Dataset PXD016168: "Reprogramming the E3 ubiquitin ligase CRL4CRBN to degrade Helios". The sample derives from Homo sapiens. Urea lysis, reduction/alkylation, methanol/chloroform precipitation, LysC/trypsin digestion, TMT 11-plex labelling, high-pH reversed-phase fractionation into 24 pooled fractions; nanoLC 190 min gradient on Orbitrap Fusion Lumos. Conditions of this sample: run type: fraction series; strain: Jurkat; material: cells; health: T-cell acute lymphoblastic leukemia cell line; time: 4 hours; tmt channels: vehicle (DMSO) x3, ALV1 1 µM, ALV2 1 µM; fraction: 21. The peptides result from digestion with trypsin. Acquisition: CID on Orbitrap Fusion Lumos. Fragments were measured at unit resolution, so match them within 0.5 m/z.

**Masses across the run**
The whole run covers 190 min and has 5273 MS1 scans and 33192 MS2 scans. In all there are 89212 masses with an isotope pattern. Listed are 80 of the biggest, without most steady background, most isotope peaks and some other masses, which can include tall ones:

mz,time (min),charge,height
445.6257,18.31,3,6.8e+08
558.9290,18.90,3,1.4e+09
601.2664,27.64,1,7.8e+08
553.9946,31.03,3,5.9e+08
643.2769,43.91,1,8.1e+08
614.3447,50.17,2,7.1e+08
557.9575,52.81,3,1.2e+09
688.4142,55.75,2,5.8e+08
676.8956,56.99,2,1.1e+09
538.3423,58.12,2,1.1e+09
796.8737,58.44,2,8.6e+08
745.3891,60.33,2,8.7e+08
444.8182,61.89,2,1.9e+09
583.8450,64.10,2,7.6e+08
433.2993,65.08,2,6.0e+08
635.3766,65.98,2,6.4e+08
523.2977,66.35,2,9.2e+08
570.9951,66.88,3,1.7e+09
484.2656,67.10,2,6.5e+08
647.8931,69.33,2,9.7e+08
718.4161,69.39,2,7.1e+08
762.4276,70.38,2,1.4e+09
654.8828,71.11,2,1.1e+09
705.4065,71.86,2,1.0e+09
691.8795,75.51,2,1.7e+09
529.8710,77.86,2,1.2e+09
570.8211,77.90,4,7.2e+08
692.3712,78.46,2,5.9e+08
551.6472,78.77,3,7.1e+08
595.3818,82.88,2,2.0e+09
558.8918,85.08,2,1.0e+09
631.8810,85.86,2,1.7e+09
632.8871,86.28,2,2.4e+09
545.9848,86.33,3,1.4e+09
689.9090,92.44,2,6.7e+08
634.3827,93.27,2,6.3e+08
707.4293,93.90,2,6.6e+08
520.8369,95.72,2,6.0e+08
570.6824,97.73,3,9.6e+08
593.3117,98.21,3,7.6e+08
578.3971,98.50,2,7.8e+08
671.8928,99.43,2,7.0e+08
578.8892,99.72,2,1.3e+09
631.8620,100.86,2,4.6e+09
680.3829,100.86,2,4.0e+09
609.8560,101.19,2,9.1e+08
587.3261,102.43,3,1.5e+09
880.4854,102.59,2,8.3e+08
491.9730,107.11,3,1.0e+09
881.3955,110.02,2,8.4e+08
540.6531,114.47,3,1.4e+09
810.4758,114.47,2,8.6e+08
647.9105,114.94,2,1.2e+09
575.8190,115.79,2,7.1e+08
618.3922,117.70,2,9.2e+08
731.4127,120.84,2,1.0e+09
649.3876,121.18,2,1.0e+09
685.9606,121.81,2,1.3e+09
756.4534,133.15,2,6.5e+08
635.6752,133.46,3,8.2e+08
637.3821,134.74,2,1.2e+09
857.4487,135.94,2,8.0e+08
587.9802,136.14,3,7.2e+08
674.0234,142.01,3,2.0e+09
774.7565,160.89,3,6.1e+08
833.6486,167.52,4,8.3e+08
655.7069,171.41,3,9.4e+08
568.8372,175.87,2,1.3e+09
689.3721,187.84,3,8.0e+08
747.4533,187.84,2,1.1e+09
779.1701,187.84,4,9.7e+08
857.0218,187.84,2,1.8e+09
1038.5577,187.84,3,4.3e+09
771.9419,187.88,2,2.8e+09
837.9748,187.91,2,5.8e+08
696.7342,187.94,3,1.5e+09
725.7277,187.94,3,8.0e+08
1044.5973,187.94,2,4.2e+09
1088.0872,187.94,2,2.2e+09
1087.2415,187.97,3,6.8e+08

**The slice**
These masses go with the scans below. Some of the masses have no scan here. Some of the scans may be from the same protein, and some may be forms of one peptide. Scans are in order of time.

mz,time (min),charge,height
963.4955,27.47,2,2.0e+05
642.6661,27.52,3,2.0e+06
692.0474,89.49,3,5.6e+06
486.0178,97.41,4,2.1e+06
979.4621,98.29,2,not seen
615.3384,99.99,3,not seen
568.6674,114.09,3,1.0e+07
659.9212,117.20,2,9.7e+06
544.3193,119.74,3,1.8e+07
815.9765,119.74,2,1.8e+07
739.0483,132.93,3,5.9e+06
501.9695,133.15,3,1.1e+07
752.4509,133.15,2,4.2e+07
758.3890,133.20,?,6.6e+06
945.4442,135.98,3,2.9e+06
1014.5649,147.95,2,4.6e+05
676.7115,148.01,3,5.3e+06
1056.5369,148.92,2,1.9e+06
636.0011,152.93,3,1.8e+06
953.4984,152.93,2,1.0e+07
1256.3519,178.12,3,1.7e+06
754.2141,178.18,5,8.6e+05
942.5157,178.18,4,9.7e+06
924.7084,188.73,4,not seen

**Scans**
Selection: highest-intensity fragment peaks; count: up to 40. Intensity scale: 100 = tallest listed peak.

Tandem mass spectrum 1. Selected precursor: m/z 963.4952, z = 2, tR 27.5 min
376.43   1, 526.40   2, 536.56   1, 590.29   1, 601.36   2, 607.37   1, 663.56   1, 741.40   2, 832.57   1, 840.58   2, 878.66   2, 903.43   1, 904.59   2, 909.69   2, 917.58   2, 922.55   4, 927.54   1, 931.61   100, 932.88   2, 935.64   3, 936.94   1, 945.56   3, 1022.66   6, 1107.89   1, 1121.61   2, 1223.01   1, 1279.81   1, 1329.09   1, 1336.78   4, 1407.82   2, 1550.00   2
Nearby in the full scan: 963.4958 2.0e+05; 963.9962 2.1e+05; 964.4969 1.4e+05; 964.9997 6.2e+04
Proposed peptide: (tmt)-M(ox)AAAGGTVSGPSSAC(cam)K(tmt) (very high)
Annotation: 376.43 is y1; 878.66 is y6; 904.59 is b8; 917.58 is y7-18; 935.64 is y7; 1022.66 is y8; 1121.61 is y9; 1336.78 is y12; 1407.82 is y13; 1550.00 is y15

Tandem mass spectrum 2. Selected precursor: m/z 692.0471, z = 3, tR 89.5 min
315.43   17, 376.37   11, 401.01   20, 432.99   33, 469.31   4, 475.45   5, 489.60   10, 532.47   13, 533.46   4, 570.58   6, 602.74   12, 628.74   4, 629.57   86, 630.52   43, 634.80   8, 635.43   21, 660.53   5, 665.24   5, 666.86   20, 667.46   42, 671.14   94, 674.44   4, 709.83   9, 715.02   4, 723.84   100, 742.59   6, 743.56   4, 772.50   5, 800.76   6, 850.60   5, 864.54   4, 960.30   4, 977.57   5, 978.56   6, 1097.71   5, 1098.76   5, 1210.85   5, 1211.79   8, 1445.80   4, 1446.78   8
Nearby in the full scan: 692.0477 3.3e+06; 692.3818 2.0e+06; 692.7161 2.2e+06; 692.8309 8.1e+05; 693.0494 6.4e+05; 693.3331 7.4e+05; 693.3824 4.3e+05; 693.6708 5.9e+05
Proposed peptide: (tmt)-RDTM(ox)DLPEELPGVK(tmt) (very high)
Annotation: 315.43 is y4^2; 376.37 is y1; 432.99 is b5^2; 475.45 is y2; 489.60 is b6^2; 532.47 is y3; 533.46 is y3 13C; 602.74 is b8^2; 629.57 is y4; 630.52 is y4 13C; 666.86 is b9^2; 723.84 is b10^2; 742.59 is y5; 743.56 is y5 13C; 800.76 is b12^2; 864.54 is b5; 977.57 is b6; 1097.71 is y8; 1210.85 is y9; 1445.80 is b10

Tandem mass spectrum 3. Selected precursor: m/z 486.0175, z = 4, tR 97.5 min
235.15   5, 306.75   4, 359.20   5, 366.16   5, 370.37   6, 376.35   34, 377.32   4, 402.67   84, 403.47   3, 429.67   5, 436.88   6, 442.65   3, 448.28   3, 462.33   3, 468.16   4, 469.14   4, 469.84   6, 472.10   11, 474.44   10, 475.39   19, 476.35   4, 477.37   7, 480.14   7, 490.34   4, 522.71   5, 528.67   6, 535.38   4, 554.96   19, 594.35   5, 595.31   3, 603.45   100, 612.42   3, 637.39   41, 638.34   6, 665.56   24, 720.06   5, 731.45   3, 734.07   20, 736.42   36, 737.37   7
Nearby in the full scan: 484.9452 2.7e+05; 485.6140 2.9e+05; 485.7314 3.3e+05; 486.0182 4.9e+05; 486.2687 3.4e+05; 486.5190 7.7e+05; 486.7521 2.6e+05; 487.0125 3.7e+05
Proposed peptide: (tmt)-EMFVPHVMEHVK(tmt) (very high)
Annotation: 306.75 is y3^2; 376.35 is y1; 377.32 is y1 13C; 402.67 is y8^3; 462.33 is a2; 475.39 is y2; 476.35 is y2 13C; 490.34 is b2; 535.38 is b7^2; 554.96 is y7^2; 603.45 is y8^2; 612.42 is y3; 637.39 is b3; 638.34 is b3 13C; 665.56 is b9^2; 734.07 is b10^2; 736.42 is b4; 737.37 is b4 13C

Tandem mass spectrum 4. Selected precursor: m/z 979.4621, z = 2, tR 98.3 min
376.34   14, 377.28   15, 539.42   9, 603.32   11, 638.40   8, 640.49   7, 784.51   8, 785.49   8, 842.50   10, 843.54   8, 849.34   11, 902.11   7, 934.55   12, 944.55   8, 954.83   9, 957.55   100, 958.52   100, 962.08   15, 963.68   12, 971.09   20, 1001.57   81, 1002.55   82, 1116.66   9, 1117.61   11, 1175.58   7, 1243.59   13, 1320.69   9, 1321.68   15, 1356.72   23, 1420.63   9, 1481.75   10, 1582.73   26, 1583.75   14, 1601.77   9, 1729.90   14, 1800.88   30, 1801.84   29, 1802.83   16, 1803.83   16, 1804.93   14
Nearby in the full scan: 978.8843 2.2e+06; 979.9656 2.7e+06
Proposed peptide: (tmt)-FTC(cam)GFDGC(cam)GSTYK(tmt) (very high)
Annotation: 376.34 is y1; 377.28 is b1; 539.42 is y2; 638.40 is b3; 640.49 is y3; 784.51 is y5; 842.50 is b5; 944.55 is y6; 957.55 is b6; 1001.57 is y7; 1116.66 is y8; 1320.69 is y10; 1582.73 is b12; 1583.75 is b12 13C

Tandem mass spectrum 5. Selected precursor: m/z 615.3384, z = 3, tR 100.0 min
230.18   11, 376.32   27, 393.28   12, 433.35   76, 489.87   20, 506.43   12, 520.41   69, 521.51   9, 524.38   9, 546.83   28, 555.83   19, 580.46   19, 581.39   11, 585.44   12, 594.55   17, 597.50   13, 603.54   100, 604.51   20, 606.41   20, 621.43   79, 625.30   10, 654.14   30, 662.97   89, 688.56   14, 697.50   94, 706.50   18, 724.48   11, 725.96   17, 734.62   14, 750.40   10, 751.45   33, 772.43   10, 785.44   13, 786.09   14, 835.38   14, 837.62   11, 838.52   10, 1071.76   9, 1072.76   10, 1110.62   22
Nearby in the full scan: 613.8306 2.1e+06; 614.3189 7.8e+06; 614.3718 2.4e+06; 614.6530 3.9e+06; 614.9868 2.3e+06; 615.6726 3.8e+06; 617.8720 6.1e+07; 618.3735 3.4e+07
Proposed peptide: (tmt)-NM(ox)LFSGTNITSGK(tmt) (very high)
Annotation: 376.32 is y1; 433.35 is y2; 489.87 is b7-18^2; 520.41 is y3; 521.51 is y3 13C; 555.83 is b8^2; 603.54 is b9-18^2; 621.43 is y4; 654.14 is b10-18^2; 662.97 is b10^2; 697.50 is b11-18^2; 706.50 is b11^2; 725.96 is b12-18^2; 734.62 is y5; 751.45 is b4; 1110.62 is b8

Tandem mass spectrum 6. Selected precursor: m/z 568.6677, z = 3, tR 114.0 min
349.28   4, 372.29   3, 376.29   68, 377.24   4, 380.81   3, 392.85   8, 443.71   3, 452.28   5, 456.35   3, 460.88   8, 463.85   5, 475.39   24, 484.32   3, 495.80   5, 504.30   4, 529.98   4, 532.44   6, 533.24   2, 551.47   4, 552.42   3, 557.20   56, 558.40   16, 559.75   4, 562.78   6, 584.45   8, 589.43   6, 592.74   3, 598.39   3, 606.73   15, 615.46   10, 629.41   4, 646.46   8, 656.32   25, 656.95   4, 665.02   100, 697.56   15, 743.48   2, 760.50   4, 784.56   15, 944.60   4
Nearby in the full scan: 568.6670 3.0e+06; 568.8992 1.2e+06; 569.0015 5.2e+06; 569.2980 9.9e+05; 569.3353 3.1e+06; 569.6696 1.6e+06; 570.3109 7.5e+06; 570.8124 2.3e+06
Proposed peptide: (tmt)-LLQLSC(cam)NGNVK(tmt) (very high)
Annotation: 376.29 is y1; 377.24 is y1 13C; 380.81 is y5^2; 392.85 is b5^2; 456.35 is b2; 460.88 is y6^2; 463.85 is b6-18^2; 475.39 is y2; 504.30 is y7^2; 529.98 is b7^2; 584.45 is b3; 589.43 is y3; 615.46 is b9^2; 629.41 is y4-17; 646.46 is y4; 665.02 is b10^2; 697.56 is b4; 743.48 is y5-17; 760.50 is y5; 784.56 is b5; 944.60 is b6

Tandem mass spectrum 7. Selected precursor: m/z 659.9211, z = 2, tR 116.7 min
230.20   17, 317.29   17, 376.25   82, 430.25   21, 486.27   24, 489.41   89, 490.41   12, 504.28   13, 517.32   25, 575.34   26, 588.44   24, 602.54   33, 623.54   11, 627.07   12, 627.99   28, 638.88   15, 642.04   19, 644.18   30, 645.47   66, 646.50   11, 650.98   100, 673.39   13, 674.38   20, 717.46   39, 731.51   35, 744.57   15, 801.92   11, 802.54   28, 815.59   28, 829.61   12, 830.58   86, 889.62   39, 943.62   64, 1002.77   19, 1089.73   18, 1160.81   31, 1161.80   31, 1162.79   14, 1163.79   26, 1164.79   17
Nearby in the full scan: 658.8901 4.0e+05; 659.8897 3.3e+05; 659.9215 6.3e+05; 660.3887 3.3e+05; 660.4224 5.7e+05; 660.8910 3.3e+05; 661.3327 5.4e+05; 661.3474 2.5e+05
Proposed peptide: (tmt)-SLSAELLK(tmt) (very high)
Annotation: 317.29 is b1; 376.25 is y1; 430.25 is b2; 489.41 is y2 or a3; 517.32 is b3; 588.44 is b4; 602.54 is y3; 650.98 is precursor-18^2; 717.46 is b5; 731.51 is y4; 802.54 is y5; 830.58 is b6; 889.62 is y6; 943.62 is b7; 1002.77 is y7

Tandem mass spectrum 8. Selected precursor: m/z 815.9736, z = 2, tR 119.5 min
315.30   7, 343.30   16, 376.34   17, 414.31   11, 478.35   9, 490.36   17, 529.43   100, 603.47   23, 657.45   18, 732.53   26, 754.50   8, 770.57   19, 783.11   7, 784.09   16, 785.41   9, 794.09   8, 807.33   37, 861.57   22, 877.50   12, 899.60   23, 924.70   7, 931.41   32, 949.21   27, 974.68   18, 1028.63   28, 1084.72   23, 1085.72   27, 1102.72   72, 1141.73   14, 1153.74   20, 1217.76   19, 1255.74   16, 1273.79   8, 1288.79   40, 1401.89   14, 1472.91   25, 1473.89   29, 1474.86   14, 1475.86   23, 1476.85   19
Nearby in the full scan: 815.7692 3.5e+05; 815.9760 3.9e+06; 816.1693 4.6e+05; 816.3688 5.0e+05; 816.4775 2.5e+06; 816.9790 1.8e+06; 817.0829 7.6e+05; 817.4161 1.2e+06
Proposed peptide: (tmt)-IADQLEELNK(tmt) (very high)
Annotation: 315.30 is a1; 343.30 is b1; 376.34 is y1; 414.31 is b2; 490.36 is y2; 529.43 is b3; 603.47 is y3; 657.45 is b4; 732.53 is y4; 770.57 is b5; 807.33 is precursor-18^2; 861.57 is y5; 899.60 is b6; 974.68 is y6; 1028.63 is b7; 1084.72 is y7-18; 1085.72 is y7-17; 1102.72 is y7; 1141.73 is b8; 1217.76 is y8; 1255.74 is b9; 1288.79 is y9

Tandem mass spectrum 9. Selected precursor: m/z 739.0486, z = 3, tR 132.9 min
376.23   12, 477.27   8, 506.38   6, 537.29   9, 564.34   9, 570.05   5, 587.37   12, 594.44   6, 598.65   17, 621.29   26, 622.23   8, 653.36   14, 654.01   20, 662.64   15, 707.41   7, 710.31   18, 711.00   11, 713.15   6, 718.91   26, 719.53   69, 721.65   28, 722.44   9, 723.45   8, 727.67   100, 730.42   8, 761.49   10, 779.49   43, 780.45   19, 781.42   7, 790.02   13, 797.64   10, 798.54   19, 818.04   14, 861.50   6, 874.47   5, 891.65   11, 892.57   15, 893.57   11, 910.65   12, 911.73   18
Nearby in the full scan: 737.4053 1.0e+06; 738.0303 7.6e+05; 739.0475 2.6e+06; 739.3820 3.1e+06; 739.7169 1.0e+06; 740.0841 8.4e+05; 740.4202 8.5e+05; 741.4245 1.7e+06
Proposed peptide: (tmt)-IYSFGLGGNGQLGTGSTSNR (very high)
Annotation: 376.23 is y3; 477.27 is y4; 506.38 is b2; 564.34 is y5; 570.05 is b9^2; 598.65 is b10^2; 621.29 is y6; 622.23 is y6 13C; 653.36 is y14^2 or b11-18^2; 662.64 is b11^2; 718.91 is b12^2; 722.44 is y7; 761.49 is y8-18; 779.49 is y8; 780.45 is y8 13C; 797.64 is b5; 874.47 is y9-18; 892.57 is y9; 893.57 is y9 13C; 910.65 is b6; 911.73 is b17-18^2

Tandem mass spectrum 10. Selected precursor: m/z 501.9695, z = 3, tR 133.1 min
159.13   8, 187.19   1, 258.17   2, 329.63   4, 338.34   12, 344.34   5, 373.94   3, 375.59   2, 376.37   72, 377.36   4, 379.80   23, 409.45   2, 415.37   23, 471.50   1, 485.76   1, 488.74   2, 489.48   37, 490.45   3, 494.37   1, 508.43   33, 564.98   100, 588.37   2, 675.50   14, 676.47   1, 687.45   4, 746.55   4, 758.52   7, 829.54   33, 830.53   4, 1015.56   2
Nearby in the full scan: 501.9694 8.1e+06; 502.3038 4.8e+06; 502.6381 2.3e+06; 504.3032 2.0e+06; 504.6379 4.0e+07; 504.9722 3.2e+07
Proposed peptide: (tmt)-ETQVAAWLK(tmt) (very high)
Annotation: 159.13 is imm(W); 338.34 is y3^2; 344.34 is b4^2; 373.94 is y4^2; 376.37 is y1; 377.36 is y1 13C; 379.80 is b5^2; 415.37 is b6^2; 489.48 is y2; 490.45 is y2 13C; 508.43 is b7^2; 564.98 is b8^2; 588.37 is b3; 675.50 is y3; 676.47 is y3 13C; 687.45 is b4; 746.55 is y4; 758.52 is b5; 829.54 is b6; 830.53 is b6 13C; 1015.56 is b7

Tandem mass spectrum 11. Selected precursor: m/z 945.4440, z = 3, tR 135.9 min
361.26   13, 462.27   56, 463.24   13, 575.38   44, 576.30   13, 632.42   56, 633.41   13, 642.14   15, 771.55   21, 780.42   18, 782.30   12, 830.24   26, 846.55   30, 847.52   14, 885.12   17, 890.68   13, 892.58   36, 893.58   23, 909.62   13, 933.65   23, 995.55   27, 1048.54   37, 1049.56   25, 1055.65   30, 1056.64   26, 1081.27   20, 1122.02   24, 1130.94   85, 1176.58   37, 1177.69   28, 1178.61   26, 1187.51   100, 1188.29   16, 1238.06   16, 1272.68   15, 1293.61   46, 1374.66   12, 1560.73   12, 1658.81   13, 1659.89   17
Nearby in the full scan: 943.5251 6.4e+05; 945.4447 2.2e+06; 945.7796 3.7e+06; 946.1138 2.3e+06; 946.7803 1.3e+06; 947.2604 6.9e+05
Proposed peptide: (tmt)-MLGTPYYGC(cam)TGEVQDSGDVITEGR (high)
Annotation: 361.26 is y3 or b1; 462.27 is y4; 463.24 is y4 13C; 575.38 is y5; 576.30 is y5 13C; 632.42 is b4; 633.41 is b4 13C; 771.55 is b12-18^2 or y7-18; 780.42 is b12^2; 782.30 is y15^2; 830.24 is b13^2; 846.55 is y8; 847.52 is y8 13C; 885.12 is b14-18^2; 890.68 is y17^2; 892.58 is b6; 893.58 is b6 13C; 933.65 is y9; 1048.54 is y10; 1049.56 is y10 13C; 1055.65 is b7; 1081.27 is b18^2; 1130.94 is b19^2; 1176.58 is y11; 1177.69 is y11 13C; 1187.51 is b20^2; 1238.06 is y23^2 or b21^2; 1272.68 is b9; 1658.81 is b13

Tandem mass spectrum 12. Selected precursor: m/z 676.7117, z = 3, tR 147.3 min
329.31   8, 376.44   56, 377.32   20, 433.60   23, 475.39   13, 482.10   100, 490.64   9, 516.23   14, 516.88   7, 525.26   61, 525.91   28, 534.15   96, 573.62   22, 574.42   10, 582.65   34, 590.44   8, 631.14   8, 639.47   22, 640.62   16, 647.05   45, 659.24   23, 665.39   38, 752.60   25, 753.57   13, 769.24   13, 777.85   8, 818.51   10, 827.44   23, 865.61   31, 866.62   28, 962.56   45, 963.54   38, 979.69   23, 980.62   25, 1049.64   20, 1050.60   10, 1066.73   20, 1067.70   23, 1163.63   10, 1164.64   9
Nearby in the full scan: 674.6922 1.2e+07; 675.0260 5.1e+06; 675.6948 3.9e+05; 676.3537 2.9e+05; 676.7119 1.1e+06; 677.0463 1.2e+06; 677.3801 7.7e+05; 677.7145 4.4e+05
Proposed peptide: (tmt)-VPVNLLNSPDC(cam)DVK(tmt) (very high)
Annotation: 329.31 is b1; 376.44 is y1; 377.32 is y1 13C; 433.60 is b6^2 or y5^2; 475.39 is y2; 490.64 is b7^2; 525.26 is y7^2; 534.15 is b8^2; 573.62 is b9-18^2 or y8-18^2; 582.65 is b9^2 or y8^2; 590.44 is y3; 631.14 is b10-18^2; 639.47 is b4; 752.60 is b5 or y11^2; 777.85 is b12^2; 865.61 is b6 or y5; 962.56 is y6; 979.69 is b7; 1049.64 is y7; 1050.60 is y7 13C; 1066.73 is b8; 1163.63 is y8

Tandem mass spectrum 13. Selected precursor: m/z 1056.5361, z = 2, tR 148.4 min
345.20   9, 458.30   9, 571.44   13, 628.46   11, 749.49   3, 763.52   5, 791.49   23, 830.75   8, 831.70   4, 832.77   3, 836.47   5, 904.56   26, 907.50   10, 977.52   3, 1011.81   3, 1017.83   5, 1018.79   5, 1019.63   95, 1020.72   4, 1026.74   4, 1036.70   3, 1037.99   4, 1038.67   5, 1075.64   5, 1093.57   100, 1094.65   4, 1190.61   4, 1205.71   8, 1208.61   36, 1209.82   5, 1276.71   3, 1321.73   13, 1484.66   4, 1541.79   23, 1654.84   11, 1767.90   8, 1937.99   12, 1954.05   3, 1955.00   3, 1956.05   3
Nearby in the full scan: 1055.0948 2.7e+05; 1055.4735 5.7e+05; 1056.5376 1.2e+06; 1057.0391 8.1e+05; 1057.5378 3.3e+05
Proposed peptide: (tmt)-DLLGYLN(deam)GEASTSASIDR (very high)
Annotation: 345.20 is b1; 458.30 is b2; 571.44 is b3; 628.46 is b4; 749.49 is y7; 763.52 is a5; 791.49 is b5; 836.47 is y8; 904.56 is b6; 907.50 is y9; 1019.63 is b7; 1020.72 is b7 13C; 1036.70 is y10; 1075.64 is y11-18; 1093.57 is y11; 1094.65 is y11 13C; 1190.61 is y12-18; 1205.71 is b9; 1208.61 is y12; 1276.71 is b10; 1321.73 is y13; 1484.66 is y14; 1541.79 is y15; 1654.84 is y16; 1767.90 is y17; 1937.99 is b17

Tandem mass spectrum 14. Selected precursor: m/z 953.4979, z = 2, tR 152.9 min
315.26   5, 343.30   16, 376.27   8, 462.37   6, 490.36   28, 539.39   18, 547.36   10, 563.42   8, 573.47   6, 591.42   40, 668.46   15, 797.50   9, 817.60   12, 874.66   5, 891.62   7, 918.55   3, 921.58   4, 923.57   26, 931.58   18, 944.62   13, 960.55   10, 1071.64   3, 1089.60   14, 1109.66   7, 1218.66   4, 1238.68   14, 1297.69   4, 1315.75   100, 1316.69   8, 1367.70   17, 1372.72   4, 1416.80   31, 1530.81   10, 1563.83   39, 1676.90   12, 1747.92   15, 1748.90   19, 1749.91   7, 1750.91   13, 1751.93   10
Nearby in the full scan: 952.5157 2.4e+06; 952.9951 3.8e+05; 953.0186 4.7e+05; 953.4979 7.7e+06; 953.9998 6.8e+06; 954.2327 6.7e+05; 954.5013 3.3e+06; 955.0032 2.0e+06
Proposed peptide: (tmt)-LFTPEEYEEYK(tmt) (very high)
Annotation: 315.26 is a1; 343.30 is b1; 376.27 is y1; 462.37 is a2; 490.36 is b2; 539.39 is y2; 563.42 is a3; 573.47 is b3-18; 591.42 is b3; 668.46 is y3; 797.50 is y4; 817.60 is b5; 918.55 is a6; 944.62 is precursor-18^2; 960.55 is y5; 1071.64 is y6-18; 1089.60 is y6; 1109.66 is b7; 1218.66 is y7; 1238.68 is b8; 1297.69 is y8-18; 1315.75 is y8; 1316.69 is y8 13C; 1367.70 is b9; 1416.80 is y9; 1530.81 is b10; 1563.83 is y10

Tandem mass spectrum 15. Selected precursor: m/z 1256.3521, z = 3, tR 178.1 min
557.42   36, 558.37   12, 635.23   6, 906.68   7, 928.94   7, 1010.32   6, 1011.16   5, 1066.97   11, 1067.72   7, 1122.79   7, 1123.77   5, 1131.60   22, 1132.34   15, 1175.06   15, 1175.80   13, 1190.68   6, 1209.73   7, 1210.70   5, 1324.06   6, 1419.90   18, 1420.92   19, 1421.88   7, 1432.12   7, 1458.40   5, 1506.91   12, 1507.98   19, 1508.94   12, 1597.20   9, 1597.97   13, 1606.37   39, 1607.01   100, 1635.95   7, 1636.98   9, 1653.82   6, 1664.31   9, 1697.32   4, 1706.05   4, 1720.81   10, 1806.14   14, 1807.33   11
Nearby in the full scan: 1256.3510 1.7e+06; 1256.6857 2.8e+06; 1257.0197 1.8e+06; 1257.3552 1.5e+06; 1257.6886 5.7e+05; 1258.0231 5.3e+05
Proposed peptide: (tmt)-VIDPVTGK(tmt)PC(cam)AGTTYLESPLSSETTQLSK(tmt) (high)
Annotation: 557.42 is b3; 558.37 is b3 13C; 635.23 is b8^2; 906.68 is y6; 928.94 is b14^2; 1010.32 is b15^2; 1066.97 is b16^2; 1122.79 is y8; 1123.77 is y8 13C; 1131.60 is b17^2; 1175.06 is b18^2; 1209.73 is y9; 1210.70 is y9 13C; 1419.90 is y11; 1506.91 is y12; 1507.98 is b10-18 or y24^2; 1635.95 is y13; 1636.98 is b12-17

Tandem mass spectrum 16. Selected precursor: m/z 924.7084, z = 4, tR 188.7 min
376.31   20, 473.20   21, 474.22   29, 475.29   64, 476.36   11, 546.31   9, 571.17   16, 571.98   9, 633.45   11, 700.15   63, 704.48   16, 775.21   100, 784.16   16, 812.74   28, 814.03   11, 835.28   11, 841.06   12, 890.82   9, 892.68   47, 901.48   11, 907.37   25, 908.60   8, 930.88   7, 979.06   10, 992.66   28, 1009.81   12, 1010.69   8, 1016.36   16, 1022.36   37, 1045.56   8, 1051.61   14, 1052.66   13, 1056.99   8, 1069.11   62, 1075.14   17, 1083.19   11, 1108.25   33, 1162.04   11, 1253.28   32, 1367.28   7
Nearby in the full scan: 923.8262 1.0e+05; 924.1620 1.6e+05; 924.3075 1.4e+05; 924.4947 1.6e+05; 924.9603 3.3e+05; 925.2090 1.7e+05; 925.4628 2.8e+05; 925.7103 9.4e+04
Proposed peptide: (tmt)-FNVGEDC(cam)PVFDGLFEFC(cam)QLSTGGSVASAVK(tmt) (high)
Annotation: 376.31 is y1; 474.22 is b2-17 or y8^2; 475.29 is y2; 476.36 is y2 13C; 546.31 is y3; 633.45 is y4; 704.48 is y5; 1051.61 is b7

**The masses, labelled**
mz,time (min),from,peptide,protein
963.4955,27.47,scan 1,(tmt)-M(ox)AAAGGTVSGPSSAC(cam)K(tmt),HECTD1
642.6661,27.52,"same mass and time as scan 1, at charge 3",(tmt)-M(ox)AAAGGTVSGPSSAC(cam)K(tmt),HECTD1
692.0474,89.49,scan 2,(tmt)-RDTM(ox)DLPEELPGVK(tmt),MMUT
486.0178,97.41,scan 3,(tmt)-EMFVPHVMEHVK(tmt),RLF
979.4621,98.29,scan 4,(tmt)-FTC(cam)GFDGC(cam)GSTYK(tmt),RLF
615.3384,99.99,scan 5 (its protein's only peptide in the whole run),(tmt)-NM(ox)LFSGTNITSGK(tmt),ATP2A3 (rests on one peptide)
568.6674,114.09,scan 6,(tmt)-LLQLSC(cam)NGNVK(tmt),HECTD1
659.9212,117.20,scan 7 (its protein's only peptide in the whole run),(tmt)-SLSAELLK(tmt),SASS6 (rests on one peptide)
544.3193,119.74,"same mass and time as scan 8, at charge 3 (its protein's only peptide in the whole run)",(tmt)-IADQLEELNK(tmt),BAG1 (rests on one peptide)
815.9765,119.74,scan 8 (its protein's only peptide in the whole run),(tmt)-IADQLEELNK(tmt),BAG1 (rests on one peptide)
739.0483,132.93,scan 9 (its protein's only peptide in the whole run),(tmt)-IYSFGLGGNGQLGTGSTSNR,HERC4 (rests on one peptide)
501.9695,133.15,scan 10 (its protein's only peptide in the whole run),(tmt)-ETQVAAWLK(tmt),HAUS1 (rests on one peptide)
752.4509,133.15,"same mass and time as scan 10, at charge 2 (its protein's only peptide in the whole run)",(tmt)-ETQVAAWLK(tmt),HAUS1 (rests on one peptide)
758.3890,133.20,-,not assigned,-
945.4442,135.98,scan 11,(tmt)-MLGTPYYGC(cam)TGEVQDSGDVITEGR,XRN1
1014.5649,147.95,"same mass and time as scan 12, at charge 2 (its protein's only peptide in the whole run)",(tmt)-VPVNLLNSPDC(cam)DVK(tmt),TTK (rests on one peptide)
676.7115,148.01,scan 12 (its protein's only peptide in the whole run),(tmt)-VPVNLLNSPDC(cam)DVK(tmt),TTK (rests on one peptide)
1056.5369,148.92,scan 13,(tmt)-DLLGYLN(deam)GEASTSASIDR,CDC73
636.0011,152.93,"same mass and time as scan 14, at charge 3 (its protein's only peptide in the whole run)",(tmt)-LFTPEEYEEYK(tmt),FAM221A (rests on one peptide)
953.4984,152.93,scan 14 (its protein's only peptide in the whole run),(tmt)-LFTPEEYEEYK(tmt),FAM221A (rests on one peptide)
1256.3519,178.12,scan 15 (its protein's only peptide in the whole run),(tmt)-VIDPVTGK(tmt)PC(cam)AGTTYLESPLSSETTQLSK(tmt),MRPS17 (rests on one peptide)
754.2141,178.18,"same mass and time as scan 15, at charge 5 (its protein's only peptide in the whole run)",(tmt)-VIDPVTGK(tmt)PC(cam)AGTTYLESPLSSETTQLSK(tmt),MRPS17 (rests on one peptide)
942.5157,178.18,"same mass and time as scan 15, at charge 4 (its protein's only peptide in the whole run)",(tmt)-VIDPVTGK(tmt)PC(cam)AGTTYLESPLSSETTQLSK(tmt),MRPS17 (rests on one peptide)
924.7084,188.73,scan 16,(tmt)-FNVGEDC(cam)PVFDGLFEFC(cam)QLSTGGSVASAVK(tmt),HDAC1

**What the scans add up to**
- Scans 1 and 6: 2 peptides of E3 ubiquitin-protein ligase HECTD1 (HECTD1, Q9ULT8). These scans cover residues 240-255 and 1850-1860 of its 2610 residues.
- Scans 3 and 4: 2 peptides of Zinc finger protein Rlf (RLF, Q13129). These scans cover residues 595-606 and 954-966 of its 1914 residues.